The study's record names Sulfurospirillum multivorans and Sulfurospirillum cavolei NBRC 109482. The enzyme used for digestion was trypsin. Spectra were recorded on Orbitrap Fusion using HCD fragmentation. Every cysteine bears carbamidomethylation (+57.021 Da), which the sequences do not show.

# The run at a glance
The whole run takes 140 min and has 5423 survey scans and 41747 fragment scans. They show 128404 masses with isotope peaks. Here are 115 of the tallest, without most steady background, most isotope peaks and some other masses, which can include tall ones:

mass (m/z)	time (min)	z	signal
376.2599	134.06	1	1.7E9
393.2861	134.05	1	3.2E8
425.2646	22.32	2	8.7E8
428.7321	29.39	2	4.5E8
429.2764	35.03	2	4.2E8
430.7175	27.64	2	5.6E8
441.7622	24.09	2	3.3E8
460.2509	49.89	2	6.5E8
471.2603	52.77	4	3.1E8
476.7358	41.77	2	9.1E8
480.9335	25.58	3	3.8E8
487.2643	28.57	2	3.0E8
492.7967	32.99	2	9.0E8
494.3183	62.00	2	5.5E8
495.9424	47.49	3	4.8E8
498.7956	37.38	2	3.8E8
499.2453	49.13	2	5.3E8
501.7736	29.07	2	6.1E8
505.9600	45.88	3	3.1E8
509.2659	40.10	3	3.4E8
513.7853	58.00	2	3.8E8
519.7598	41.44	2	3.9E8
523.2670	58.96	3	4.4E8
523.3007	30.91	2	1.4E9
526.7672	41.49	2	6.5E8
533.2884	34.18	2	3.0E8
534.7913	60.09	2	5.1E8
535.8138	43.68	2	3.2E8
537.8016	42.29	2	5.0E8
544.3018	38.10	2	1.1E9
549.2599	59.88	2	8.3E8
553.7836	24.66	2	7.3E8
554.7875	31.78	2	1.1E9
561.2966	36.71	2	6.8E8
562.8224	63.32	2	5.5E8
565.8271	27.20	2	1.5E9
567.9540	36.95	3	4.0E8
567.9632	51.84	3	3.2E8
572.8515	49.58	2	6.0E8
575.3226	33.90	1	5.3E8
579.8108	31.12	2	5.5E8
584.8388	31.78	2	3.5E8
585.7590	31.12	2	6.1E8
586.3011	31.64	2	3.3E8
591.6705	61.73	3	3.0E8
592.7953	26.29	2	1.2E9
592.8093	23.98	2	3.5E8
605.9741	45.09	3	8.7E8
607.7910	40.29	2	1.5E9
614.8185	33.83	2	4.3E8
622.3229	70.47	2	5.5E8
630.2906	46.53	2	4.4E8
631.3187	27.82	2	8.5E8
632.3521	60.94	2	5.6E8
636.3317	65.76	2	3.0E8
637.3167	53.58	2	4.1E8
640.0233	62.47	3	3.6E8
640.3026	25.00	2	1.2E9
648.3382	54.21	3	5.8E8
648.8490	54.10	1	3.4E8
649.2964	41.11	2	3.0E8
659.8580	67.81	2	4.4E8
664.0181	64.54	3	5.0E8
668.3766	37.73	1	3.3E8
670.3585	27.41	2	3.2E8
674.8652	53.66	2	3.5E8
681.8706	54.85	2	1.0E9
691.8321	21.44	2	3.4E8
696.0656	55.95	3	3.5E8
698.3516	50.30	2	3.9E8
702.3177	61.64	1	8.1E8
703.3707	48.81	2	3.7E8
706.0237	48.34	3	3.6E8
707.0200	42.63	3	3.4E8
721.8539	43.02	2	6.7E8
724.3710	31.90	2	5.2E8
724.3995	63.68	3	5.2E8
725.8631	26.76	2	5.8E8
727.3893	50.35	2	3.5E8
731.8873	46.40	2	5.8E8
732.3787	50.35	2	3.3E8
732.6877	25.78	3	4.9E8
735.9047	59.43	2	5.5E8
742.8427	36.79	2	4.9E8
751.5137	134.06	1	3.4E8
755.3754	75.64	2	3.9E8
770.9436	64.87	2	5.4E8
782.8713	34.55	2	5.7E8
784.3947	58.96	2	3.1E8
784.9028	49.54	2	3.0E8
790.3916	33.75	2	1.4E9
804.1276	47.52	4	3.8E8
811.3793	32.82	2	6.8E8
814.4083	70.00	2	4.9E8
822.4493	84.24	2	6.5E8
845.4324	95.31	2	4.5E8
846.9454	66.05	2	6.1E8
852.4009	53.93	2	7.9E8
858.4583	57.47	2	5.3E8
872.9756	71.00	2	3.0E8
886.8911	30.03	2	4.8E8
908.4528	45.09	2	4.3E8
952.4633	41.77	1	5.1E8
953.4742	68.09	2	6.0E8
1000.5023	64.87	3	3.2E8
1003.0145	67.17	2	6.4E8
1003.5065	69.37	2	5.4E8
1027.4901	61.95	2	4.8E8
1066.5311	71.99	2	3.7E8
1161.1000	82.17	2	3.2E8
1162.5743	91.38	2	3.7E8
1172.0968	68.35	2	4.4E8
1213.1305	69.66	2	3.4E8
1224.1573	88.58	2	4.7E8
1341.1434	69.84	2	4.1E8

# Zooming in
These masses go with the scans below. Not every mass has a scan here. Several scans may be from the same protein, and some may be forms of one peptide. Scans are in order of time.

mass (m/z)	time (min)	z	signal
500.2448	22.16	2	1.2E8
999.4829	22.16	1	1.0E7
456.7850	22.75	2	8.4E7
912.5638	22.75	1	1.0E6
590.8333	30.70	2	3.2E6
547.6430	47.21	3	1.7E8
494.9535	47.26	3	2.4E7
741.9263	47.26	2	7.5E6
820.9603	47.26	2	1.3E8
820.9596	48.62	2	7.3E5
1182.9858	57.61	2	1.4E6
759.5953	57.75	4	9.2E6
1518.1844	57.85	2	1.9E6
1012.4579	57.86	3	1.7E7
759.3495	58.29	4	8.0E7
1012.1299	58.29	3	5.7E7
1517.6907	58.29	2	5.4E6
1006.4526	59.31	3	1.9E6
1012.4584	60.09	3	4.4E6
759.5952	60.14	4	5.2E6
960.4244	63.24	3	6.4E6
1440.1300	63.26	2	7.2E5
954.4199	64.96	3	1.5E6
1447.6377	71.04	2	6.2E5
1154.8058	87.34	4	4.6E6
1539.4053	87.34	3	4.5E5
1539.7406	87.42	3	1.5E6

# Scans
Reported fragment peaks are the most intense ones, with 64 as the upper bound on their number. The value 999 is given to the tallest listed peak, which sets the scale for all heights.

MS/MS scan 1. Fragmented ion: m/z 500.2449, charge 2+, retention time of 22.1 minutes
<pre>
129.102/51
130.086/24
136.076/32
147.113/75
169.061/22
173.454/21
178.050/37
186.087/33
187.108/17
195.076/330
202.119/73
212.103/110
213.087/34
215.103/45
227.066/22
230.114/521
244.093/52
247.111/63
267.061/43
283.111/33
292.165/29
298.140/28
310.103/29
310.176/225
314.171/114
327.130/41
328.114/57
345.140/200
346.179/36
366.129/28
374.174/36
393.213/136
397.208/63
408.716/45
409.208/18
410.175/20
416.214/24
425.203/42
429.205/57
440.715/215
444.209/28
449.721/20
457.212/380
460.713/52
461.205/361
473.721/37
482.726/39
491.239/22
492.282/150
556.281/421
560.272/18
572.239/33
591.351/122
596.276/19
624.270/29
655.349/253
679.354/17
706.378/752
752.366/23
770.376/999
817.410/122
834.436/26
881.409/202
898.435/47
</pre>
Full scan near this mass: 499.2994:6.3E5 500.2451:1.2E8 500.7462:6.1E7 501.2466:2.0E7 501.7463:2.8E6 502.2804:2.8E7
Peaks accounted for:
147.113 → y1
310.176 → y2
457.212 → y3
556.281 → y4
655.349 → y5
770.376 → y6
898.435 → y7
449.721 → y7++
230.114 → b2
345.140 → b3
444.209 → b4
129.102 → y1-H2O
130.086 → y1-NH3
292.165 → y2-H2O
393.213 → y3-CH4SO
492.282 → y4-CH4SO
591.351 → y5-CH4SO
706.378 → y6-CH4SO
752.366 → y6-H2O
834.436 → y7-CH4SO
881.409 → y7-NH3
440.715 → y7-H2O++
212.103 → b2-H2O
213.087 → b2-NH3
327.130 → b3-H2O
328.114 → b3-NH3
202.119 → a2
416.214 → a4
491.239 → p-H2O++
187.108 → internal DV-CO
215.103 → internal DV
244.093 → internal QD
247.111 → internal VM[+15.9949]
314.171 → internal DVV
346.179 → internal VVM[+15.9949]
410.175 → internal VM[+15.9949]Y
461.205 → internal DVVM[+15.9949]
136.076 → imm(Y)
Best hit: TQDVVM[+15.9949]YK (0.99)
From: Pyruvate-ferredoxin/flavodoxin oxidoreductase (por, A0AA86AQI5)

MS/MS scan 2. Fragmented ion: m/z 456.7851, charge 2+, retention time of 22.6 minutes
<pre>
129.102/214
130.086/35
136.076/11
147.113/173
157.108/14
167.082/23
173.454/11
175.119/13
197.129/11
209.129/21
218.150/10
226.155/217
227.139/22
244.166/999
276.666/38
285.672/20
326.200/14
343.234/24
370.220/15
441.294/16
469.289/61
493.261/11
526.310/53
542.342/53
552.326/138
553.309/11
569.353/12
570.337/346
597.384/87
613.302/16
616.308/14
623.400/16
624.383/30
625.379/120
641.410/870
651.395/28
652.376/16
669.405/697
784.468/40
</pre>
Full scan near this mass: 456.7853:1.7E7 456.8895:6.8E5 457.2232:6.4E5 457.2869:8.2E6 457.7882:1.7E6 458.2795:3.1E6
Peaks accounted for:
147.113 → y1
244.166 → y2
343.234 → y3
370.220 → b4
469.289 → b5
570.337 → b6
285.672 → b6++
669.405 → b7
129.102 → y1-H2O
130.086 → y1-NH3
226.155 → y2-H2O
227.139 → y2-NH3
552.326 → b6-H2O
553.309 → b6-NH3
276.666 → b6-H2O++
651.395 → b7-H2O
652.376 → b7-NH3
326.200 → b7-H2O++
441.294 → a5
542.342 → a6
641.410 → a7
197.129 → internal VP
Best hit: RGVGVTVPK (0.99)
From: Pyruvate-ferredoxin/flavodoxin oxidoreductase (por, A0AA86AQI5)

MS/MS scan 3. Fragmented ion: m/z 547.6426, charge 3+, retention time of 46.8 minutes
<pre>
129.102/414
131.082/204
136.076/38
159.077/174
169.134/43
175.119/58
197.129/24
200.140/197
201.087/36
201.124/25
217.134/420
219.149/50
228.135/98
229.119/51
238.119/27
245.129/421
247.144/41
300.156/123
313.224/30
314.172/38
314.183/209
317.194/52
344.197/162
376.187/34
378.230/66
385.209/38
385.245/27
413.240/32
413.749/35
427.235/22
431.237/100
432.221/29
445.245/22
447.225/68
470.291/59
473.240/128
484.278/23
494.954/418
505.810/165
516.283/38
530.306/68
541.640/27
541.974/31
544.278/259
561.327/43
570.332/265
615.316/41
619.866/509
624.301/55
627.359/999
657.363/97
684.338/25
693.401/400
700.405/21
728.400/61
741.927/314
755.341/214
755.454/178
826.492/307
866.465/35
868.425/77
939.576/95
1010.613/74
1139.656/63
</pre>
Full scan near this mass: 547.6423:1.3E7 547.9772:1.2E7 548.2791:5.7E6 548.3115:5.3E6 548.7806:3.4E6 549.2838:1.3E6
Peaks accounted for:
175.119 → y1
317.194 → y3
431.237 → y4
530.306 → y5
627.359 → y6
314.183 → y6++
755.454 → y7
378.230 → y7++
826.492 → y8
413.749 → y8++
939.576 → y9
470.291 → y9++
1010.613 → y10
505.810 → y10++
1139.656 → y11
570.332 → y11++
619.866 → y12++
693.401 → y13++
741.927 → y14++
494.954 → y14+++
159.077 → b2
561.327 → y11-H2O++
238.119 → b3-H2O
684.338 → b7-H2O
131.082 → a2
228.135 → a3
541.640 → p-H2O+++
541.974 → p-NH3+++
169.134 → internal PV-CO
197.129 → internal PV
200.140 → internal AK
201.087 → internal EA
201.124 → internal VE-CO
217.134 → internal PF-CO
219.149 → internal FV-CO
229.119 → internal VE
245.129 → internal PF
247.144 → internal FV
300.156 → internal VEA
313.224 → internal IAK
314.172 → internal EAI
344.197 → internal PFV
376.187 → internal FVE
385.209 → internal EAIA
413.240 → internal VEAI
445.245 → internal TPFV
447.225 → internal FVEA
473.240 → internal PFVE
544.278 → internal PFVEA
657.363 → internal PFVEAI
Best hit: GTPFVEAIAKPVNAAR (0.99)
From: Pyruvate-ferredoxin/flavodoxin oxidoreductase (por, A0AA86AQI5)

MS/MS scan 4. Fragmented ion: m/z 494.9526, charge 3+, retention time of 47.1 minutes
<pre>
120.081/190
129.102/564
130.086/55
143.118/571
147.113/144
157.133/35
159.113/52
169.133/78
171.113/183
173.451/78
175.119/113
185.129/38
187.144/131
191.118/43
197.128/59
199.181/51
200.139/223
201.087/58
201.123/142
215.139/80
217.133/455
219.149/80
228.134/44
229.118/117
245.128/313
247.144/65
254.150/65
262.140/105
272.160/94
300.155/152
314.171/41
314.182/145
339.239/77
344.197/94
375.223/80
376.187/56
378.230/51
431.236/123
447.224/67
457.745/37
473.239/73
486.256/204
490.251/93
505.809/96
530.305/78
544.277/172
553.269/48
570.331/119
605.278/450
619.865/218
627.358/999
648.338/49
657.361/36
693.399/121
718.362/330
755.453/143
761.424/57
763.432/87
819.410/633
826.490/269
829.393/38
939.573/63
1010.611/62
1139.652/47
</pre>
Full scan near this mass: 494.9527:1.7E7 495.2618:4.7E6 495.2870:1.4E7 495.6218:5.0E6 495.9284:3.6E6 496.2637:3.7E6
Against scan 3, the neutral mass is about 158.07 Da lighter. The peaks in common include scan 3's y8, y9, y10, y10++, y11, y11++, y12++ and y13++.
Peaks accounted for:
175.119 → y1
431.236 → y4
530.305 → y5
627.358 → y6
314.182 → y6++
755.453 → y7
378.230 → y7++
826.490 → y8
939.573 → y9
1010.611 → y10
505.809 → y10++
1139.652 → y11
570.331 → y11++
619.865 → y12++
693.399 → y13++
245.128 → b2
344.197 → b3
473.239 → b4
544.277 → b5
657.361 → b6
217.133 → a2
157.133 → internal AI-CO
169.133 → internal PV-CO
185.129 → internal AI
197.128 → internal PV
200.139 → internal AK
201.087 → internal EA
201.123 → internal VE-CO
219.149 → internal FV-CO
229.118 → internal VE
247.144 → internal FV
300.155 → internal VEA
314.171 → internal EAI
376.187 → internal FVE
447.224 → internal FVEA
120.081 → imm(F)
Best hit: PFVEAIAKPVNAAR (0.99)
From: Pyruvate-ferredoxin/flavodoxin oxidoreductase (por, A0AA86AQI5)

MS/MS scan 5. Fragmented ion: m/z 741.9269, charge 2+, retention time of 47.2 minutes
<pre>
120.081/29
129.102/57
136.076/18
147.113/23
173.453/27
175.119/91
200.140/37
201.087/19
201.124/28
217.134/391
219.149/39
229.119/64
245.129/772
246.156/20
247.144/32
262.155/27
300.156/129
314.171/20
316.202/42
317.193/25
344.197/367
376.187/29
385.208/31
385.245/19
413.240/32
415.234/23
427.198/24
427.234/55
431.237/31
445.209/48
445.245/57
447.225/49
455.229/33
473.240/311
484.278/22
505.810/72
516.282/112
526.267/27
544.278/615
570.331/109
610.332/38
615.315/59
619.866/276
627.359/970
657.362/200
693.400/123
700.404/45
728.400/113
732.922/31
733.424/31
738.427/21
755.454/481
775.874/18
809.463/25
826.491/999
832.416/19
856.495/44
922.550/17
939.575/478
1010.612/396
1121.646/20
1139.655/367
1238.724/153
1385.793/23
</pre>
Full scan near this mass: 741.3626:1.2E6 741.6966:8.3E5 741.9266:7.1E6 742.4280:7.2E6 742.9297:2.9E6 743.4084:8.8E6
The same neutral mass as scan 4, at another charge and at about the same time. Shared peaks include that scan's y8, y9, y10, y10++, y11, y11++, y12++ and y13++.
Peaks accounted for:
175.119 → y1
246.156 → y2
317.193 → y3
431.237 → y4
627.359 → y6
755.454 → y7
826.491 → y8
939.575 → y9
1010.612 → y10
505.810 → y10++
1139.655 → y11
570.331 → y11++
1238.724 → y12
619.866 → y12++
1385.793 → y13
693.400 → y13++
245.129 → b2
344.197 → b3
473.240 → b4
544.278 → b5
657.362 → b6
728.400 → b7
856.495 → b8
610.332 → y6-NH3
738.427 → y7-NH3
809.463 → y8-NH3
922.550 → y9-NH3
1121.646 → y11-H2O
455.229 → b4-H2O
526.267 → b5-H2O
217.134 → a2
316.202 → a3
445.245 → a4
516.282 → a5
700.404 → a7
732.922 → p-H2O++
200.140 → internal AK
201.087 → internal EA
201.124 → internal VE-CO
219.149 → internal FV-CO
229.119 → internal VE
247.144 → internal FV
300.156 → internal VEA
314.171 → internal EAI
376.187 → internal FVE
385.208 → internal EAIA
413.240 → internal VEAI
447.225 → internal FVEA
120.081 → imm(F)
733.424 → p-H2O++ M+1
Best hit: PFVEAIAKPVNAAR (0.99)
From: Pyruvate-ferredoxin/flavodoxin oxidoreductase (por, A0AA86AQI5)

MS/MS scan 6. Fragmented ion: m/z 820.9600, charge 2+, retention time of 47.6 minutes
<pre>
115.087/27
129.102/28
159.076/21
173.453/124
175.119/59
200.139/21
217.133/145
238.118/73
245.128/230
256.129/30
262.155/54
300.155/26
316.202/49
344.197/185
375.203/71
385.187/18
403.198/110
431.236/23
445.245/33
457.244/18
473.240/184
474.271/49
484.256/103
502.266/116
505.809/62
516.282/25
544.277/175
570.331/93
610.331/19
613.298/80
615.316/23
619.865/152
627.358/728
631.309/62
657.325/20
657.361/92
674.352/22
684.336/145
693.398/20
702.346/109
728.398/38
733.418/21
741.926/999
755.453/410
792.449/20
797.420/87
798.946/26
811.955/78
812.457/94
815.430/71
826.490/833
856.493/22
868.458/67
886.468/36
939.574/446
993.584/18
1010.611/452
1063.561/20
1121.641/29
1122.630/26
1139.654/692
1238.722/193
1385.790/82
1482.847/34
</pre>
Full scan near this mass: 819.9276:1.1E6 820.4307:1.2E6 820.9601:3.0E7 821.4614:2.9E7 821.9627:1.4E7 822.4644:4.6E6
The same neutral mass as scan 3, in a different charge state. Recurring here: that scan's y9, y10, y10++, y11, y11++, y12++, y13++ and y14++.
Peaks accounted for:
175.119 → y1
431.236 → y4
627.358 → y6
755.453 → y7
826.490 → y8
939.574 → y9
1010.611 → y10
505.809 → y10++
1139.654 → y11
570.331 → y11++
1238.722 → y12
619.865 → y12++
1385.790 → y13
693.398 → y13++
1482.847 → y14
741.926 → y14++
792.449 → y15++
159.076 → b2
256.129 → b3
403.198 → b4
502.266 → b5
631.309 → b6
702.346 → b7
815.430 → b8
886.468 → b9
610.331 → y6-NH3
993.584 → y10-NH3
1121.641 → y11-H2O
1122.630 → y11-NH3
733.418 → y14-NH3++
238.118 → b3-H2O
385.187 → b4-H2O
484.256 → b5-H2O
613.298 → b6-H2O
684.336 → b7-H2O
797.420 → b8-H2O
868.458 → b9-H2O
375.203 → a4
474.271 → a5
674.352 → a7
811.955 → p-H2O++
200.139 → internal AK
217.133 → internal PF-CO
245.128 → internal PF
300.155 → internal VEA
344.197 → internal PFV
445.245 → internal TPFV
473.240 → internal PFVE
544.277 → internal PFVEA
657.361 → internal PFVEAI
812.457 → p-H2O++ M+1
Best hit: GTPFVEAIAKPVNAAR (0.99)
From: Pyruvate-ferredoxin/flavodoxin oxidoreductase (por, A0AA86AQI5)

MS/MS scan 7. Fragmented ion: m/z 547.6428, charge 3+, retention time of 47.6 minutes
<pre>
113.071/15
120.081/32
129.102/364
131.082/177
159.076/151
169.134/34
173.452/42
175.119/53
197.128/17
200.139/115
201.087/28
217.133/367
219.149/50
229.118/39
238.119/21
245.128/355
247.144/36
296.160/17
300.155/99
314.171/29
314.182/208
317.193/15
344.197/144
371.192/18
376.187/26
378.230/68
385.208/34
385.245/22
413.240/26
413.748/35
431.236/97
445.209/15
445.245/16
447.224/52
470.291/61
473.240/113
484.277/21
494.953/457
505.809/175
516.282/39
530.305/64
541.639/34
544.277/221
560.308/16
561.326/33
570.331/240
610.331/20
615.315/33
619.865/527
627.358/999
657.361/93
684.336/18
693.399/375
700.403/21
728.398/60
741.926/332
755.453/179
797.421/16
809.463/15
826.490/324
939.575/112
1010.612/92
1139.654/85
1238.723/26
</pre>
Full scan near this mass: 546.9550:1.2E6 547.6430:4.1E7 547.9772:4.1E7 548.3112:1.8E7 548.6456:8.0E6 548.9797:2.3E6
Same precursor as scan 3. The peaks in common include scan 3's y10, y10++, y11, y11++, y12++, y13++, y14++ and y14+++.
Peaks accounted for:
175.119 → y1
317.193 → y3
431.236 → y4
530.305 → y5
627.358 → y6
314.182 → y6++
755.453 → y7
378.230 → y7++
826.490 → y8
413.748 → y8++
939.575 → y9
470.291 → y9++
1010.612 → y10
505.809 → y10++
1139.654 → y11
570.331 → y11++
1238.723 → y12
619.865 → y12++
693.399 → y13++
741.926 → y14++
494.953 → y14+++
159.076 → b2
610.331 → y6-NH3
809.463 → y8-NH3
561.326 → y11-H2O++
238.119 → b3-H2O
684.336 → b7-H2O
797.421 → b8-H2O
131.082 → a2
541.639 → p-H2O+++
169.134 → internal PV-CO
197.128 → internal PV
200.139 → internal AK
201.087 → internal EA
217.133 → internal PF-CO
219.149 → internal FV-CO
229.118 → internal VE
245.128 → internal PF
247.144 → internal FV
296.160 → internal EAI-H2O
300.155 → internal VEA
314.171 → internal EAI
344.197 → internal PFV
376.187 → internal FVE
385.208 → internal EAIA
413.240 → internal VEAI
445.245 → internal TPFV
447.224 → internal FVEA
473.240 → internal PFVE
544.277 → internal PFVEA
657.361 → internal PFVEAI
120.081 → imm(F)
Best hit: GTPFVEAIAKPVNAAR (0.99)
From: Pyruvate-ferredoxin/flavodoxin oxidoreductase (por, A0AA86AQI5)

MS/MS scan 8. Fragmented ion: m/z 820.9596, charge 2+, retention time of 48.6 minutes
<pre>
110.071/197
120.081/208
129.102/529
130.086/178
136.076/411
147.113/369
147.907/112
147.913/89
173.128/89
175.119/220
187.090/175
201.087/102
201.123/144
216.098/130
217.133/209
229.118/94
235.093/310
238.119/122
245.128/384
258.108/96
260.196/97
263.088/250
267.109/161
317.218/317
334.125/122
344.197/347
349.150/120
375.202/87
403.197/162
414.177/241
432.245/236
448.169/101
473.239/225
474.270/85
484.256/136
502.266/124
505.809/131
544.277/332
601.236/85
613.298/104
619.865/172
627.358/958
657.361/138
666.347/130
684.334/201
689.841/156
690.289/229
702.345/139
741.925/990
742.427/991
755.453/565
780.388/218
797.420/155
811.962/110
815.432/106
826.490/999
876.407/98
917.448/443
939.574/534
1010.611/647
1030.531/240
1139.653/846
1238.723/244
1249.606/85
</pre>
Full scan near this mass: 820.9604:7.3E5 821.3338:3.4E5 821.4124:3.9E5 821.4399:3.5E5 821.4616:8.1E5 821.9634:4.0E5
The same precursor as scan 6. Recurring here: scan 6's y8, y9, y10, y10++, y11, y12, y12++ and y14++.
Peaks accounted for:
175.119 → y1
627.358 → y6
755.453 → y7
826.490 → y8
939.574 → y9
1010.611 → y10
505.809 → y10++
1139.653 → y11
1238.723 → y12
619.865 → y12++
741.925 → y14++
403.197 → b4
502.266 → b5
702.345 → b7
815.432 → b8
238.119 → b3-H2O
484.256 → b5-H2O
613.298 → b6-H2O
684.334 → b7-H2O
797.420 → b8-H2O
375.202 → a4
474.270 → a5
811.962 → p-H2O++
201.087 → internal EA
201.123 → internal VE-CO
217.133 → internal PF-CO
229.118 → internal VE
245.128 → internal PF
344.197 → internal PFV
473.239 → internal PFVE
544.277 → internal PFVEA
657.361 → internal PFVEAI
120.081 → imm(F)
742.427 → y14++ M+1
Best hit: GTPFVEAIAKPVNAAR (0.99)
From: Pyruvate-ferredoxin/flavodoxin oxidoreductase (por, A0AA86AQI5)

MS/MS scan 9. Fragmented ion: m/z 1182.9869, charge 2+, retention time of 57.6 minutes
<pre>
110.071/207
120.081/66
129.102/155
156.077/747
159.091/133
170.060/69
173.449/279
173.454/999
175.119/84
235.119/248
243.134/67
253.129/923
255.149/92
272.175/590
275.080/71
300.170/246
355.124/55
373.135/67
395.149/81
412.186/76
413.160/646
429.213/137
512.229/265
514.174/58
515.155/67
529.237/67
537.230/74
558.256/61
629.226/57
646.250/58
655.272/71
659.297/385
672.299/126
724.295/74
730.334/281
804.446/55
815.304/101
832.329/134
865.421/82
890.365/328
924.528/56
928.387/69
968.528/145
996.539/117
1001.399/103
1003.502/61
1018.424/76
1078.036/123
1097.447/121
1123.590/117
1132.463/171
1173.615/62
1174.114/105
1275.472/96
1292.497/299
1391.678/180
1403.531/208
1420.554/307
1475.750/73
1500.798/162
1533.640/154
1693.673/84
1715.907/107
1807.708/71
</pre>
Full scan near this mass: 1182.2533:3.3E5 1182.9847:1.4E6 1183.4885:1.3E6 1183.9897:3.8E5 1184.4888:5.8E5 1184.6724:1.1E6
Peaks accounted for:
156.077 → y1
253.129 → y2
413.160 → y3
512.229 → y4
659.297 → y5
730.334 → y6
890.365 → y7
1018.424 → y8
1132.463 → y9
1292.497 → y10
1420.554 → y11
1533.640 → y12
1693.673 → y13
1807.708 → y14
300.170 → b2
429.213 → b3
558.256 → b4
672.299 → b5
832.329 → b6
235.119 → y2-H2O
395.149 → y3-H2O
1001.399 → y8-NH3
1275.472 → y10-NH3
1403.531 → y11-NH3
655.272 → b5-NH3
815.304 → b6-NH3
928.387 → b7-NH3
272.175 → a2
243.134 → internal IE
275.080 → internal NC
355.124 → internal EEN-H2O
373.135 → internal EEN
110.071 → imm(H)
120.081 → imm(F)
159.091 → imm(W)
Best hit: WIEENCIQCNQCAFVCPH (0.99)
From: Pyruvate-ferredoxin/flavodoxin oxidoreductase (por, A0AA86AQI5)

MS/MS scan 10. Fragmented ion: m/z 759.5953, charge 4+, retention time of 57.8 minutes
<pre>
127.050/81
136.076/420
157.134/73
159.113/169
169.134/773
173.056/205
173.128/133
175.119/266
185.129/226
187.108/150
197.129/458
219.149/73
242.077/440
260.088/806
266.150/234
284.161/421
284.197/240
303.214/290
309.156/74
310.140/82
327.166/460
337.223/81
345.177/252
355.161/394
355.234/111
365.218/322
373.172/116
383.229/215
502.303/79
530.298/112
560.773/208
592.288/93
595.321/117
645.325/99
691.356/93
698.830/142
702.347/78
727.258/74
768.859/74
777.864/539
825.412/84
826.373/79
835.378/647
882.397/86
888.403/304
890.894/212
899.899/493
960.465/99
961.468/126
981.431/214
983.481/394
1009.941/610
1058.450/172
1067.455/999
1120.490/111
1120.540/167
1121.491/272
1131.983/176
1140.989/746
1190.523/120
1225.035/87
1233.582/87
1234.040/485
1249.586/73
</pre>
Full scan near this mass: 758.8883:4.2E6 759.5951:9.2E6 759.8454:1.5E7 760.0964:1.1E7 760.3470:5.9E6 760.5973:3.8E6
Peaks accounted for:
175.119 → y1
303.214 → y2
595.321 → y4
825.412 → y6
983.481 → y8
1120.540 → y9
560.773 → y9++
1249.586 → y10
698.830 → y11++
777.864 → y13++
835.378 → y14++
899.899 → y15++
981.431 → y16++
1009.941 → y17++
1067.455 → y18++
1140.989 → y19++
1190.523 → y20++
1234.040 → y21++
888.403 → y23+++
173.056 → b2
260.088 → b3
373.172 → b4
768.859 → y13-H2O++
826.373 → y14-H2O++
890.894 → y15-H2O++
1058.450 → y18-H2O++
1131.983 → y19-H2O++
1225.035 → y21-H2O++
242.077 → b3-H2O
355.161 → b4-H2O
345.177 → a4
159.113 → internal VS-CO
169.134 → internal PV-CO
187.108 → internal VS
197.129 → internal PV
266.150 → internal PVS-H2O
284.161 → internal PVS
383.229 → internal PVSV
530.298 → internal PVSVF
645.325 → internal PVSVFN[+0.9840]
136.076 → imm(Y)
Best hit: GDSLPVSVFN[+0.9840]GYEDGTFEHGTTEYEKR (0.99)
From: Pyruvate-ferredoxin/flavodoxin oxidoreductase (por, A0AA86AQI5)

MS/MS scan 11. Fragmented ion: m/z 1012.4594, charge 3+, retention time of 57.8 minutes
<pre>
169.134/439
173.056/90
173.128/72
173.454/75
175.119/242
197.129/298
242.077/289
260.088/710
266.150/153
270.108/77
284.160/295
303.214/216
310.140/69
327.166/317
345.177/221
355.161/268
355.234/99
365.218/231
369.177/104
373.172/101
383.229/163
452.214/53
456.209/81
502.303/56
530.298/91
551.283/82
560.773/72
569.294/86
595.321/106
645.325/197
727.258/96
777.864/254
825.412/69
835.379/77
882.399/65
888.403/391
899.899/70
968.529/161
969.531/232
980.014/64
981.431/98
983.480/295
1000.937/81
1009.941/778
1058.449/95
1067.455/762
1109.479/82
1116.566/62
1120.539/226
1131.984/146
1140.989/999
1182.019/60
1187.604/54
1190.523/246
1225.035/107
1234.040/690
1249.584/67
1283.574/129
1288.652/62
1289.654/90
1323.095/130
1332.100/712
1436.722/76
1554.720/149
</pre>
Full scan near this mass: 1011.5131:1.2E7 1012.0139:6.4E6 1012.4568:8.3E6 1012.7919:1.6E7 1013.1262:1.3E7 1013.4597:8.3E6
The same neutral mass as scan 10, in a different charge state and at about the same time. Recurring here: scan 10's y14++, y15++, y16++, y17++, y18++, y19++, y20++ and y21++.
Peaks accounted for:
175.119 → y1
303.214 → y2
595.321 → y4
825.412 → y6
983.480 → y8
1120.539 → y9
560.773 → y9++
1249.584 → y10
1554.720 → y13
777.864 → y13++
835.379 → y14++
899.899 → y15++
981.431 → y16++
1009.941 → y17++
1067.455 → y18++
1140.989 → y19++
1190.523 → y20++
1234.040 → y21++
1283.574 → y22++
1332.100 → y23++
173.056 → b2
260.088 → b3
373.172 → b4
569.294 → b6
1000.937 → y17-H2O++
1058.449 → y18-H2O++
1131.984 → y19-H2O++
1182.019 → y20-NH3++
1225.035 → y21-H2O++
1323.095 → y23-H2O++
242.077 → b3-H2O
355.161 → b4-H2O
452.214 → b5-H2O
551.283 → b6-H2O
345.177 → a4
169.134 → internal PV-CO
197.129 → internal PV
266.150 → internal PVS-H2O
284.160 → internal PVS
383.229 → internal PVSV
530.298 → internal PVSVF
645.325 → internal PVSVFN[+0.9840]
Best hit: GDSLPVSVFN[+0.9840]GYEDGTFEHGTTEYEKR (0.99)
From: Pyruvate-ferredoxin/flavodoxin oxidoreductase (por, A0AA86AQI5)

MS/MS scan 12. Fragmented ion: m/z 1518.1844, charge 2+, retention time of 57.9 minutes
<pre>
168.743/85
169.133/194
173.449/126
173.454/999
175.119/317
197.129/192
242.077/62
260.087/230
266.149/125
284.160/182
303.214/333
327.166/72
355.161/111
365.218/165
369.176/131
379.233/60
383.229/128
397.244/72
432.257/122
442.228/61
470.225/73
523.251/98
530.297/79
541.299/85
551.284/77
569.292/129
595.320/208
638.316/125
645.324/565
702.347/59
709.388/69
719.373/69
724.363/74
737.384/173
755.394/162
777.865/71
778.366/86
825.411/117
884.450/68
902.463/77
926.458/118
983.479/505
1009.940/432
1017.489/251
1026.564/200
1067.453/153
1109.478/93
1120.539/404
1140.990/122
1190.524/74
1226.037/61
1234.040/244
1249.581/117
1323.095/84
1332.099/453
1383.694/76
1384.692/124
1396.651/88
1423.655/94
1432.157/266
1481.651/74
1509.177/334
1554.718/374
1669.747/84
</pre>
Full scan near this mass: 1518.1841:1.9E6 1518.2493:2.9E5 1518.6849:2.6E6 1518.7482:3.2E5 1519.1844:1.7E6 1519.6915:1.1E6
The same neutral mass as scan 11, in a different charge state and at about the same time. Recurring here: scan 11's y13, y13++, y17++, y18++, y19++, y20++, y21++ and y23++.
Peaks accounted for:
175.119 → y1
303.214 → y2
432.257 → y3
595.320 → y4
724.363 → y5
825.411 → y6
926.458 → y7
983.479 → y8
1120.539 → y9
1249.581 → y10
1396.651 → y11
1554.718 → y13
777.865 → y13++
1669.747 → y14
1009.940 → y17++
1067.453 → y18++
1140.990 → y19++
1190.524 → y20++
1234.040 → y21++
1332.099 → y23++
1432.157 → y25++
260.087 → b3
470.225 → b5
569.292 → b6
755.394 → b8
902.463 → b9
1017.489 → b10
1481.651 → b14
1323.095 → y23-H2O++
1423.655 → y25-NH3++
242.077 → b3-H2O
355.161 → b4-H2O
551.284 → b6-H2O
638.316 → b7-H2O
737.384 → b8-H2O
884.450 → b9-H2O
442.228 → a5
541.299 → a6
1509.177 → p-H2O++
169.133 → internal PV-CO
197.129 → internal PV
266.149 → internal PVS-H2O
284.160 → internal PVS
383.229 → internal PVSV
397.244 → internal SLPV
530.297 → internal PVSVF
645.324 → internal PVSVFN[+0.9840]
778.366 → y13++ M+1
Best hit: GDSLPVSVFN[+0.9840]GYEDGTFEHGTTEYEKR (0.99)
From: Pyruvate-ferredoxin/flavodoxin oxidoreductase (por, A0AA86AQI5)

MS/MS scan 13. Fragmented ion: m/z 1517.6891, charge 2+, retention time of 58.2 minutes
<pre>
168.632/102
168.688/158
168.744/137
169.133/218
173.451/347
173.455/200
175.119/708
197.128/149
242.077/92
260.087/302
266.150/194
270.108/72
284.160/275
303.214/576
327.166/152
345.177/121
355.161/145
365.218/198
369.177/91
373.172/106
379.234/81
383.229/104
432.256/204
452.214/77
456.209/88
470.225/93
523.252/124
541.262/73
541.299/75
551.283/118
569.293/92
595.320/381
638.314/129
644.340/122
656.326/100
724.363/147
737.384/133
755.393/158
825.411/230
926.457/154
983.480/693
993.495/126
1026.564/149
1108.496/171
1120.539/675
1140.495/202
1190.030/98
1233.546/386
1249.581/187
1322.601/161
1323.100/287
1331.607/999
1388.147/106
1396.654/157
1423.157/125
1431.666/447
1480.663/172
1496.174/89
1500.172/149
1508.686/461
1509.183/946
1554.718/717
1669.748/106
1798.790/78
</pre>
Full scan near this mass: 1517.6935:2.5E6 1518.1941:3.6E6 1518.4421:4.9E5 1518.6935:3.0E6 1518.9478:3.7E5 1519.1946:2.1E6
Against scan 10, the neutral mass is about 0.99 Da lighter. The peaks in common include scan 10's b4, y1, y2, y4, y6, y8, y9 and y10. Moved by the same mass, divided by the ion's charge: scan 10's y19++ to 1140.495, y20++ to 1190.030, y21++ to 1233.546.
Peaks accounted for:
175.119 → y1
303.214 → y2
432.256 → y3
595.320 → y4
724.363 → y5
825.411 → y6
926.457 → y7
983.480 → y8
1120.539 → y9
1249.581 → y10
1396.654 → y11
1554.718 → y13
1669.748 → y14
1798.790 → y15
1140.495 → y19++
1190.030 → y20++
1233.546 → y21++
1331.607 → y23++
1388.147 → y24++
1431.666 → y25++
260.087 → b3
373.172 → b4
470.225 → b5
569.293 → b6
656.326 → b7
755.393 → b8
1480.663 → b14
1322.601 → y23-H2O++
1323.100 → y23-NH3++
1423.157 → y25-NH3++
242.077 → b3-H2O
355.161 → b4-H2O
452.214 → b5-H2O
551.283 → b6-H2O
638.314 → b7-H2O
737.384 → b8-H2O
345.177 → a4
541.299 → a6
1508.686 → p-H2O++
1509.183 → p-NH3++
169.133 → internal PV-CO
197.128 → internal PV
266.150 → internal PVS-H2O
284.160 → internal PVS
383.229 → internal PVSV
644.340 → internal PVSVFN
Best hit: GDSLPVSVFNGYEDGTFEHGTTEYEKR (0.99)
From: Pyruvate-ferredoxin/flavodoxin oxidoreductase (por, A0AA86AQI5)

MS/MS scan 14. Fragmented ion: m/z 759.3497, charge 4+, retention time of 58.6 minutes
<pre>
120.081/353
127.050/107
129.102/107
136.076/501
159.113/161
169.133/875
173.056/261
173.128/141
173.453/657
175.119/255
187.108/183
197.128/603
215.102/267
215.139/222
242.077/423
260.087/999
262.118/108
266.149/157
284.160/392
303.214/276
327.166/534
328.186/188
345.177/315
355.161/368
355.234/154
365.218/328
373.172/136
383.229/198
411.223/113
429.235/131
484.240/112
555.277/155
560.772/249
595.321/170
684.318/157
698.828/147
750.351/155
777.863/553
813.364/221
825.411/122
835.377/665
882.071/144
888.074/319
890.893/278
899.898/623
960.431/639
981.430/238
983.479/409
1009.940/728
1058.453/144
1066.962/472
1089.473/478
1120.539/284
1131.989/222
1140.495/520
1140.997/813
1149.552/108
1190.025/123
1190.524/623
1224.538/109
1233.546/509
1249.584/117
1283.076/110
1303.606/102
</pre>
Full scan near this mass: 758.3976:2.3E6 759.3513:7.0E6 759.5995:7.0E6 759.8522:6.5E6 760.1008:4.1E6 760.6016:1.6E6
Same neutral mass as scan 13, at another charge and at about the same time. Recurring here: that scan's y4, y6, y8, y9, y10, y19++, y20++ and y21++.
Peaks accounted for:
175.119 → y1
303.214 → y2
595.321 → y4
825.411 → y6
983.479 → y8
1120.539 → y9
560.772 → y9++
1249.584 → y10
698.828 → y11++
777.863 → y13++
835.377 → y14++
899.898 → y15++
981.430 → y16++
1009.940 → y17++
1066.962 → y18++
1140.495 → y19++
1190.025 → y20++
1233.546 → y21++
1283.076 → y22++
888.074 → y23+++
173.056 → b2
260.087 → b3
373.172 → b4
890.893 → y15-H2O++
1058.453 → y18-NH3++
1131.989 → y19-NH3++
1224.538 → y21-H2O++
242.077 → b3-H2O
355.161 → b4-H2O
345.177 → a4
159.113 → internal VS-CO
169.133 → internal PV-CO
187.108 → internal VS
197.128 → internal PV
262.118 → internal FN
266.149 → internal PVS-H2O
284.160 → internal PVS
383.229 → internal PVSV
120.081 → imm(F)
136.076 → imm(Y)
1140.997 → y19++ M+1
Best hit: GDSLPVSVFNGYEDGTFEHGTTEYEKR (0.99)
From: Pyruvate-ferredoxin/flavodoxin oxidoreductase (por, A0AA86AQI5)

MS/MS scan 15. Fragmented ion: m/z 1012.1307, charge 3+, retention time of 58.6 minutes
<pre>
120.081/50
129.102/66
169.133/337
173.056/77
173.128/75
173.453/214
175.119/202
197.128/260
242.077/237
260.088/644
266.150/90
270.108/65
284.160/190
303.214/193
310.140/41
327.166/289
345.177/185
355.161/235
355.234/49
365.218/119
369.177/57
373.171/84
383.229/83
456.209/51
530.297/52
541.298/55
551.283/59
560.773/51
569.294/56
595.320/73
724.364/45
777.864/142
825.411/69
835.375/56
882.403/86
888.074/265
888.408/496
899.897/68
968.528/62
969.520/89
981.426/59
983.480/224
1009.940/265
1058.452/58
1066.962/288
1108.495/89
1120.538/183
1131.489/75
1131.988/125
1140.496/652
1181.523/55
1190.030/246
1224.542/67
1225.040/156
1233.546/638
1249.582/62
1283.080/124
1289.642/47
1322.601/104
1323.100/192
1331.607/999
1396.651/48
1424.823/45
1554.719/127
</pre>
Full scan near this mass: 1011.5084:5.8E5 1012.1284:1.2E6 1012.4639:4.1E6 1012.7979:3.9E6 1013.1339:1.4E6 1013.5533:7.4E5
Same neutral mass as scan 14, in a different charge state and at about the same time. The peaks in common include that scan's y15++, y16++, y17++, y18++, y19++, y20++, y21++ and y22++.
Peaks accounted for:
175.119 → y1
303.214 → y2
595.320 → y4
724.364 → y5
825.411 → y6
983.480 → y8
1120.538 → y9
560.773 → y9++
1249.582 → y10
1396.651 → y11
1554.719 → y13
777.864 → y13++
835.375 → y14++
899.897 → y15++
981.426 → y16++
1009.940 → y17++
1066.962 → y18++
1140.496 → y19++
1190.030 → y20++
1233.546 → y21++
1283.080 → y22++
1331.607 → y23++
173.056 → b2
260.088 → b3
373.171 → b4
569.294 → b6
1058.452 → y18-NH3++
1131.489 → y19-H2O++
1131.988 → y19-NH3++
1181.523 → y20-NH3++
1224.542 → y21-H2O++
1225.040 → y21-NH3++
1322.601 → y23-H2O++
1323.100 → y23-NH3++
242.077 → b3-H2O
355.161 → b4-H2O
551.283 → b6-H2O
345.177 → a4
541.298 → a6
169.133 → internal PV-CO
197.128 → internal PV
266.150 → internal PVS-H2O
284.160 → internal PVS
383.229 → internal PVSV
530.297 → internal PVSVF
120.081 → imm(F)
Best hit: GDSLPVSVFNGYEDGTFEHGTTEYEKR (0.99)
From: Pyruvate-ferredoxin/flavodoxin oxidoreductase (por, A0AA86AQI5)

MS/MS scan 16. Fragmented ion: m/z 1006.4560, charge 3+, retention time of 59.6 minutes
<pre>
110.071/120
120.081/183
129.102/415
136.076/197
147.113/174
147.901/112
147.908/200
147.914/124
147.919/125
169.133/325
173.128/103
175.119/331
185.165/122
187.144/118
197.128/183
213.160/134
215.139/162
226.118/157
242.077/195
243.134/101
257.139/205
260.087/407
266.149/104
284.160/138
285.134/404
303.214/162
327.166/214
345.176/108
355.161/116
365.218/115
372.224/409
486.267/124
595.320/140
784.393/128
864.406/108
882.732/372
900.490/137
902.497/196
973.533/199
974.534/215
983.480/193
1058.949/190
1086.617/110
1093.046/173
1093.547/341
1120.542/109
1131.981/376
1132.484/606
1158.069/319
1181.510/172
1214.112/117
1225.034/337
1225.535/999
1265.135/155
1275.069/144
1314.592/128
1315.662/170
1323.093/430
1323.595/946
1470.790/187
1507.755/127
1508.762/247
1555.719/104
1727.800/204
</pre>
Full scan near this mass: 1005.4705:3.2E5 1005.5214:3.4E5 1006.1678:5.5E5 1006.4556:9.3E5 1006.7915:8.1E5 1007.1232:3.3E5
Peaks accounted for:
175.119 → y1
303.214 → y2
595.320 → y4
983.480 → y8
1120.542 → y9
1131.981 → y19++
1181.510 → y20++
1225.034 → y21++
1323.093 → y23++
260.087 → b3
1314.592 → y23-NH3++
242.077 → b3-H2O
355.161 → b4-H2O
266.149 → internal PVS-H2O
284.160 → internal PVS
110.071 → imm(H)
120.081 → imm(F)
136.076 → imm(Y)
1132.484 → y19++ M+1
1323.595 → y23++ M+1
Best hit: GDSLPVSVFN[-17.0265]GYEDGTFEHGTTEYEKR (0.35)
From: Pyruvate-ferredoxin/flavodoxin oxidoreductase (por, A0AA86AQI5), if the peptide is right

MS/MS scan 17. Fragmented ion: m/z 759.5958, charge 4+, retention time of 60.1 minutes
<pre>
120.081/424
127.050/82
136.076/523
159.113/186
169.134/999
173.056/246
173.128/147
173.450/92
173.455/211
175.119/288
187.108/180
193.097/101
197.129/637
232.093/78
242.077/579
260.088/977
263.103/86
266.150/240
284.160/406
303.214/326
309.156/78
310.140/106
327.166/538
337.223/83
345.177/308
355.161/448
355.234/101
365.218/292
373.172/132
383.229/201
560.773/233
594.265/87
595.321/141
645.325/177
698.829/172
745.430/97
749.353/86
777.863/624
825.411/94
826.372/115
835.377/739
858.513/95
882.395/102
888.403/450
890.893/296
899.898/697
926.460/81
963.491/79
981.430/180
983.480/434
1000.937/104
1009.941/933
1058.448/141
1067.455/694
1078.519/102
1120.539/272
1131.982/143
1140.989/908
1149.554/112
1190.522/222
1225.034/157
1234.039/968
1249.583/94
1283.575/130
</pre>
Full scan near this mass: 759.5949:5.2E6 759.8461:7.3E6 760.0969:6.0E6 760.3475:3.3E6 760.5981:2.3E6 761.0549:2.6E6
The same neutral mass as scan 12, at another charge, but 2 min later. The peaks in common include scan 12's y9, y10, y13++, y17++, y18++, y19++, y20++ and y21++.
Peaks accounted for:
175.119 → y1
303.214 → y2
595.321 → y4
825.411 → y6
926.460 → y7
983.480 → y8
1120.539 → y9
560.773 → y9++
1249.583 → y10
698.829 → y11++
749.353 → y12++
777.863 → y13++
835.377 → y14++
899.898 → y15++
981.430 → y16++
1009.941 → y17++
1067.455 → y18++
1140.989 → y19++
1190.522 → y20++
1234.039 → y21++
1283.575 → y22++
888.403 → y23+++
173.056 → b2
260.088 → b3
373.172 → b4
826.372 → y14-H2O++
890.893 → y15-H2O++
1000.937 → y17-H2O++
1058.448 → y18-H2O++
1131.982 → y19-H2O++
1225.034 → y21-H2O++
242.077 → b3-H2O
355.161 → b4-H2O
232.093 → a3
345.177 → a4
159.113 → internal VS-CO
169.134 → internal PV-CO
187.108 → internal VS
197.129 → internal PV
263.103 → internal FN[+0.9840]
266.150 → internal PVS-H2O
284.160 → internal PVS
383.229 → internal PVSV
645.325 → internal PVSVFN[+0.9840]
120.081 → imm(F)
136.076 → imm(Y)
Best hit: GDSLPVSVFN[+0.9840]GYEDGTFEHGTTEYEKR (0.99)
From: Pyruvate-ferredoxin/flavodoxin oxidoreductase (por, A0AA86AQI5)

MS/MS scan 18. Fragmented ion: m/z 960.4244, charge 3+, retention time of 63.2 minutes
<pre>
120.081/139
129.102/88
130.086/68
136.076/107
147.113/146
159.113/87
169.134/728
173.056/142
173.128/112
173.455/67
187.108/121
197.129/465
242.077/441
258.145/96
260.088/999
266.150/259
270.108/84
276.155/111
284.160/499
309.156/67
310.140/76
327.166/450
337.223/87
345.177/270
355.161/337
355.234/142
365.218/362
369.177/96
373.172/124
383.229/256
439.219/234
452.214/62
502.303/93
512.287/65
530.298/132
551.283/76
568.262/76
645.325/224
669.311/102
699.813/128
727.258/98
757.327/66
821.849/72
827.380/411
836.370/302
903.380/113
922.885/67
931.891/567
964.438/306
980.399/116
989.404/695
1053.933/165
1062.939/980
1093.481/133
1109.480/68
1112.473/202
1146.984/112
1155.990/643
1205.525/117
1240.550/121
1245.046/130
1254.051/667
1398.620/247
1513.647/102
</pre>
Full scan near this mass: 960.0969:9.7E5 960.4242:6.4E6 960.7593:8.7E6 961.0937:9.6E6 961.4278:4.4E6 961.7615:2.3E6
Compared with scan 10, this peptide measures about 156.10 Da lighter. Shared peaks include scan 10's b2, b3 and b4. Moved by the same mass: scan 10's y2 to 147.113 (y1 here), y4 to 439.219 (y3 here), y6 to 669.311 (y5 here), y8 to 827.380 (y7 here), y9 to 964.438 (y8 here).
Peaks accounted for:
147.113 → y1
276.155 → y2
439.219 → y3
568.262 → y4
669.311 → y5
827.380 → y7
964.438 → y8
1093.481 → y9
1240.550 → y10
1398.620 → y12
699.813 → y12++
1513.647 → y13
757.327 → y13++
821.849 → y14++
903.380 → y15++
931.891 → y16++
989.404 → y17++
1062.939 → y18++
1112.473 → y19++
1155.990 → y20++
1205.525 → y21++
1254.051 → y22++
173.056 → b2
260.088 → b3
373.172 → b4
129.102 → y1-H2O
130.086 → y1-NH3
258.145 → y2-H2O
922.885 → y16-H2O++
980.399 → y17-H2O++
1053.933 → y18-H2O++
1146.984 → y20-H2O++
1245.046 → y22-H2O++
242.077 → b3-H2O
355.161 → b4-H2O
452.214 → b5-H2O
551.283 → b6-H2O
345.177 → a4
159.113 → internal VS-CO
169.134 → internal PV-CO
187.108 → internal VS
197.129 → internal PV
266.150 → internal PVS-H2O
284.160 → internal PVS
383.229 → internal PVSV
530.298 → internal PVSVF
645.325 → internal PVSVFN[+0.9840]
120.081 → imm(F)
136.076 → imm(Y)
Best hit: GDSLPVSVFN[+0.9840]GYEDGTFEHGTTEYEK (0.99)
From: Pyruvate-ferredoxin/flavodoxin oxidoreductase (por, A0AA86AQI5)

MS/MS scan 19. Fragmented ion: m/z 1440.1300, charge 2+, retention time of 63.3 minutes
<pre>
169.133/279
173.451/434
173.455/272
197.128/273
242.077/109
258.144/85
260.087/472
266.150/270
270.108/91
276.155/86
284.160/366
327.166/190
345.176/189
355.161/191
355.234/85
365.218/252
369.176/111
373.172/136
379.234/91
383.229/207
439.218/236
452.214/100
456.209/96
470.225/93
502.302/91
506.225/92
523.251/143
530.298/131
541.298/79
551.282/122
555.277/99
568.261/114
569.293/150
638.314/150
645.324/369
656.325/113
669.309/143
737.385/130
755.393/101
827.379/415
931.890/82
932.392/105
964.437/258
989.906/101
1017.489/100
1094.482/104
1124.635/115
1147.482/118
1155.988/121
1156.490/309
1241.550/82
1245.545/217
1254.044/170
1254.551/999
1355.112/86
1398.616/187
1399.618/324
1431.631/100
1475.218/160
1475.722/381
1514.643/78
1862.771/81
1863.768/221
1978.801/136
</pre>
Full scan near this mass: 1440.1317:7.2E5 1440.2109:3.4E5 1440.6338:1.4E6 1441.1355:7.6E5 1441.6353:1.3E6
Same neutral mass as scan 18, in a different charge state and at about the same time. Recurring here: scan 18's y4, y5, y7, y8, y12, y16++, y20++ and y22++.
Peaks accounted for:
276.155 → y2
439.218 → y3
568.261 → y4
669.309 → y5
827.379 → y7
964.437 → y8
1398.616 → y12
1862.771 → y16
931.890 → y16++
1155.988 → y20++
1254.044 → y22++
260.087 → b3
373.172 → b4
470.225 → b5
569.293 → b6
656.325 → b7
755.393 → b8
1017.489 → b10
258.144 → y2-H2O
1245.545 → y22-NH3++
242.077 → b3-H2O
355.161 → b4-H2O
452.214 → b5-H2O
551.282 → b6-H2O
638.314 → b7-H2O
737.385 → b8-H2O
345.176 → a4
541.298 → a6
266.150 → internal PVS-H2O
284.160 → internal PVS
383.229 → internal PVSV
530.298 → internal PVSVF
645.324 → internal PVSVFN[+0.9840]
932.392 → y16++ M+1
1156.490 → y20++ M+1
Best hit: GDSLPVSVFN[+0.9840]GYEDGTFEHGTTEYEK (0.95)
From: Pyruvate-ferredoxin/flavodoxin oxidoreductase (por, A0AA86AQI5)

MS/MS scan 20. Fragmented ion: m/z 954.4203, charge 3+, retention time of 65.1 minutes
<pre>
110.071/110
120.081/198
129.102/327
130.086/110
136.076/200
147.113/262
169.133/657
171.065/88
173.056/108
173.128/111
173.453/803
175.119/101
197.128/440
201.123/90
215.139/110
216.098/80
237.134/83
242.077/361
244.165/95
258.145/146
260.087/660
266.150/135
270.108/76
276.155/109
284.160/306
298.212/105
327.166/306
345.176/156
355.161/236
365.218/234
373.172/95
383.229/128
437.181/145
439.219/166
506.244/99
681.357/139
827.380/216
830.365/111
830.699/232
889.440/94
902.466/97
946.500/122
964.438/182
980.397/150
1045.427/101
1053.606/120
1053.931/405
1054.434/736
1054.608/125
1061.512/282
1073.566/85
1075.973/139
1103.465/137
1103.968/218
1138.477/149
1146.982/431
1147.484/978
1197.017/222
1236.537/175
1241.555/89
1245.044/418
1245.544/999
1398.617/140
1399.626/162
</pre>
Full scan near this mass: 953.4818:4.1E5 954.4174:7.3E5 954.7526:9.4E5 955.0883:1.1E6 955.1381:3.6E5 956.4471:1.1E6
Against scan 19, the neutral mass is about 18.01 Da lighter. Shared peaks include scan 19's b3, b4, y2, y3, y7, y8 and y12. Shifted by that mass, divided by the ion's charge: that scan's y20++ to 1146.982, y22++ to 1245.044.
Peaks accounted for:
147.113 → y1
276.155 → y2
439.219 → y3
827.380 → y7
964.438 → y8
1398.617 → y12
980.397 → y17++
1053.931 → y18++
1103.465 → y19++
1146.982 → y20++
1245.044 → y22++
173.056 → b2
260.087 → b3
373.172 → b4
902.466 → b9
129.102 → y1-H2O
130.086 → y1-NH3
258.145 → y2-H2O
1045.427 → y18-NH3++
1236.537 → y22-NH3++
242.077 → b3-H2O
355.161 → b4-H2O
345.176 → a4
169.133 → internal PV-CO
173.128 → internal SL-CO
197.128 → internal PV
201.123 → internal SL
266.150 → internal PVS-H2O
284.160 → internal PVS
383.229 → internal PVSV
110.071 → imm(H)
120.081 → imm(F)
136.076 → imm(Y)
1054.434 → y18++ M+1
1103.968 → y19++ M+1
1147.484 → y20++ M+1
1245.544 → y22++ M+1
1399.626 → y12 M+1
Best hit: GDSLPVSVFN[-17.0265]GYEDGTFEHGTTEYEK (0.70)
From: Pyruvate-ferredoxin/flavodoxin oxidoreductase (por, A0AA86AQI5), if the peptide is right

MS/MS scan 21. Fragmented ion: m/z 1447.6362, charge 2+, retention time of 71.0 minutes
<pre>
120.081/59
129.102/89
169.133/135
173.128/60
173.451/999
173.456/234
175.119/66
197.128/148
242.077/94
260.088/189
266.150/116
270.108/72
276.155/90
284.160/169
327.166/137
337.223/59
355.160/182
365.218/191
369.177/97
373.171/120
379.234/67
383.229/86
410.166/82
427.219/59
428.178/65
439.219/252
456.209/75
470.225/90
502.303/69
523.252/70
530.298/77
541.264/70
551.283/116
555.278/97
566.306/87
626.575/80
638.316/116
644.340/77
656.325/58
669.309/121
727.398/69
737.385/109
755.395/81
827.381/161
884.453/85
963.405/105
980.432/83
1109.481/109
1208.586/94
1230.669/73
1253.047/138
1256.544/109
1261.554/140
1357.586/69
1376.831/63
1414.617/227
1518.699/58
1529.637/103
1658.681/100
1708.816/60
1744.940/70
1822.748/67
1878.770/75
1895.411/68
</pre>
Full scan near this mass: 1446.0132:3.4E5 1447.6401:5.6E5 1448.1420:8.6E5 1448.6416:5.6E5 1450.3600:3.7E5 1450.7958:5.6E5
Relative to scan 18, this peptide measures about 15.01 Da heavier. Shared peaks include scan 18's b3, b4, y2, y3, y5 and y7. Moved by the same mass, divided by the ion's charge: scan 18's y22++ to 1261.554.
Peaks accounted for:
276.155 → y2
439.219 → y3
669.309 → y5
827.381 → y7
980.432 → y8
1109.481 → y9
1256.544 → y10
1357.586 → y11
1414.617 → y12
1529.637 → y13
1658.681 → y14
1878.770 → y16
1261.554 → y22++
260.088 → b3
373.171 → b4
470.225 → b5
656.325 → b7
755.395 → b8
129.102 → y1-H2O
963.405 → y8-NH3
1253.047 → y22-NH3++
242.077 → b3-H2O
355.160 → b4-H2O
551.283 → b6-H2O
638.316 → b7-H2O
737.385 → b8-H2O
884.453 → b9-H2O
727.398 → a8
169.133 → internal PV-CO
197.128 → internal PV
266.150 → internal PVS-H2O
284.160 → internal PVS
383.229 → internal PVSV
530.298 → internal PVSVF
644.340 → internal PVSVFN
120.081 → imm(F)
Best hit: GDSLPVSVFNGYEDGTFEH[+15.9949]GTTEYEK (0.90)
From: Pyruvate-ferredoxin/flavodoxin oxidoreductase (por, A0AA86AQI5)

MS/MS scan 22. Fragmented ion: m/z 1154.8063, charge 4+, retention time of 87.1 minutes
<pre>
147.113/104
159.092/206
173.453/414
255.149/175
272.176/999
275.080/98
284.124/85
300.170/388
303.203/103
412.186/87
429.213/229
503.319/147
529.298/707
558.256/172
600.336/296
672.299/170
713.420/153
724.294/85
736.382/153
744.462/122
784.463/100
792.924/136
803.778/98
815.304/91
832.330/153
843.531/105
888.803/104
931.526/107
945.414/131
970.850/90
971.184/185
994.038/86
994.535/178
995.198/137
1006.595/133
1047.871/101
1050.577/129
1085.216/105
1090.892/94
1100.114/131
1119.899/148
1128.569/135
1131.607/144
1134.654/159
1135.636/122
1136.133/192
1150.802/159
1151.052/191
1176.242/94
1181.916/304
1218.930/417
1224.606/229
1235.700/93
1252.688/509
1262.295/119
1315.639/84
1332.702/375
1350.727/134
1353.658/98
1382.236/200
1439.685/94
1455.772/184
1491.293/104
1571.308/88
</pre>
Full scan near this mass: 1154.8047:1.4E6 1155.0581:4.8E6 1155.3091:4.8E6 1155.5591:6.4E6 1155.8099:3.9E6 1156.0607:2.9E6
Compared with scan 9, the neutral mass is about 2251.24 Da heavier. Shared peaks include that scan's b2, b3, b4, b5 and b6.
Peaks accounted for:
147.113 → y1
303.203 → y3
529.298 → y5
600.336 → y6
713.420 → y7
784.463 → y8
931.526 → y9
1131.607 → y11
994.038 → y18++
1050.577 → y19++
1100.114 → y20++
1135.636 → y21++
1252.688 → y23++
1332.702 → y24++
888.803 → y24+++
1382.236 → y25++
1455.772 → y26++
970.850 → y26+++
1491.293 → y27++
994.535 → y27+++
1571.308 → y28++
1047.871 → y28+++
1128.569 → y30+++
1181.916 → y31+++
1224.606 → y32+++
1262.295 → y33+++
1315.639 → y34+++
1353.658 → y35+++
1439.685 → y37+++
300.170 → b2
429.213 → b3
558.256 → b4
672.299 → b5
832.330 → b6
945.414 → b7
815.304 → b6-NH3
272.176 → a2
275.080 → internal NC
284.124 → internal PEG
159.092 → imm(W)
971.184 → y26+++ M+1
1136.133 → y21++ M+1
Best hit: WIEENCIQCNQCAFVCPHAVIRPFLINDAEFALAPEGVK (0.99)
From: Pyruvate-ferredoxin/flavodoxin oxidoreductase (por, A0AA86AQI5)
Likely also present: LQEVTGRPFVTAGDLVEATQDTGAYVQISGVLK, 3+, precursor 1154.94. Ions: y5 503.319, y7 744.462, y8 843.531, y9 1006.595, y11 1134.654, y12 1235.700, y13 1350.727

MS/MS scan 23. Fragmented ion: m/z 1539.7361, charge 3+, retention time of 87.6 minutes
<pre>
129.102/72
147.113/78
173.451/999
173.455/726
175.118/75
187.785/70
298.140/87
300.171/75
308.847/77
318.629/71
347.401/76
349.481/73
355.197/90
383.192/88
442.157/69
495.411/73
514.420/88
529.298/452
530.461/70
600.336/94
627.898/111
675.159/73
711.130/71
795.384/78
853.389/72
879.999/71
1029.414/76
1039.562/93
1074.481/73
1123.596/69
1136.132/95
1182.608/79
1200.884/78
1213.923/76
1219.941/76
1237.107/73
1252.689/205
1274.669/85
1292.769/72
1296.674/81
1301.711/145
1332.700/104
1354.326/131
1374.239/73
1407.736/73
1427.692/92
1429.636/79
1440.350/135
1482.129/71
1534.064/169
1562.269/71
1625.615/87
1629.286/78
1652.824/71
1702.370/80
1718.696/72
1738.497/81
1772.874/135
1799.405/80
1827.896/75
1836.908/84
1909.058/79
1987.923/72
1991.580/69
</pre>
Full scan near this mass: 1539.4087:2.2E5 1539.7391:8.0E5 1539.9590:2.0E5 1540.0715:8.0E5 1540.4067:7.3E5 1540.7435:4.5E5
Peaks accounted for:
147.113 → y1
529.298 → y5
600.336 → y6
1252.689 → y23++
1332.700 → y24++
1772.874 → y31++
1836.908 → y32++
300.171 → b2
129.102 → y1-H2O
1827.896 → y32-H2O++
1534.064 → p-NH3+++
298.140 → internal APE
383.192 → internal PEGV
Best hit: WIEENCIQCN[+0.9840]QCAFVCPHAVIRPFLINDAEFALAPEGVK (0.45); WIEENCIQCNQ[+0.9840]CAFVCPHAVIRPFLINDAEFALAPEGVK (0.10)
Too few site-determining ions to place the modification firmly.
From: Pyruvate-ferredoxin/flavodoxin oxidoreductase (por, A0AA86AQI5), if the peptide is right

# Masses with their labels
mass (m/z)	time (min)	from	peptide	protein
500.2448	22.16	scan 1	TQDVVM[+15.9949]YK	por
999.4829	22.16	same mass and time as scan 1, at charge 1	TQDVVM[+15.9949]YK	por
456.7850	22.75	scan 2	RGVGVTVPK	por
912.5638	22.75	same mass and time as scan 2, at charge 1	RGVGVTVPK	por
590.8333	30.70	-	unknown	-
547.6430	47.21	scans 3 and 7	GTPFVEAIAKPVNAAR	por
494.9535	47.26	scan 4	PFVEAIAKPVNAAR	por
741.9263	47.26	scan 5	PFVEAIAKPVNAAR	por
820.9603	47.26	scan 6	GTPFVEAIAKPVNAAR	por
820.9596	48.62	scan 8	GTPFVEAIAKPVNAAR	por
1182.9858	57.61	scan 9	WIEENCIQCNQCAFVCPH	por
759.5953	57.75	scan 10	GDSLPVSVFN[+0.9840]GYEDGTFEHGTTEYEKR	por
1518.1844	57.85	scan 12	GDSLPVSVFN[+0.9840]GYEDGTFEHGTTEYEKR	por
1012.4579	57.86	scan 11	GDSLPVSVFN[+0.9840]GYEDGTFEHGTTEYEKR	por
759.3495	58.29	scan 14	GDSLPVSVFNGYEDGTFEHGTTEYEKR	por
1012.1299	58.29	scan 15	GDSLPVSVFNGYEDGTFEHGTTEYEKR	por
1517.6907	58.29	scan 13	GDSLPVSVFNGYEDGTFEHGTTEYEKR	por
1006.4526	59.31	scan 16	GDSLPVSVFN[-17.0265]GYEDGTFEHGTTEYEKR (only a guess)	por, if the peptide is right
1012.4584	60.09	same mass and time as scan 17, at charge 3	GDSLPVSVFN[+0.9840]GYEDGTFEHGTTEYEKR	por
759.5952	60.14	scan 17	GDSLPVSVFN[+0.9840]GYEDGTFEHGTTEYEKR	por
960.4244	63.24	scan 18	GDSLPVSVFN[+0.9840]GYEDGTFEHGTTEYEK	por
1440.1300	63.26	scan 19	GDSLPVSVFN[+0.9840]GYEDGTFEHGTTEYEK	por
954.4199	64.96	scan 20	GDSLPVSVFN[-17.0265]GYEDGTFEHGTTEYEK (uncertain)	por, if the peptide is right
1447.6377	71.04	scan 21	GDSLPVSVFNGYEDGTFEH[+15.9949]GTTEYEK	por
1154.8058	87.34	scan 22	WIEENCIQCNQCAFVCPHAVIRPFLINDAEFALAPEGVK	por
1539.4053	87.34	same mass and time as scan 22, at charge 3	WIEENCIQCNQCAFVCPHAVIRPFLINDAEFALAPEGVK	por
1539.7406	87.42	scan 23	WIEENCIQCN[+0.9840]QCAFVCPHAVIRPFLINDAEFALAPEGVK (only a guess)	por, if the peptide is right

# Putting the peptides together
- Scans 1, 2, 3, 4, 5, 6, 7, 8, 9, 10, 11, 12, 13, 14, 15, 17, 18, 19, 21 and 22: 8 peptides of Pyruvate-ferredoxin/flavodoxin oxidoreductase (por, A0AA86AQI5). These scans cover residues 629-726 of its 1187 residues. Scans 16, 20 and 23 may belong here too.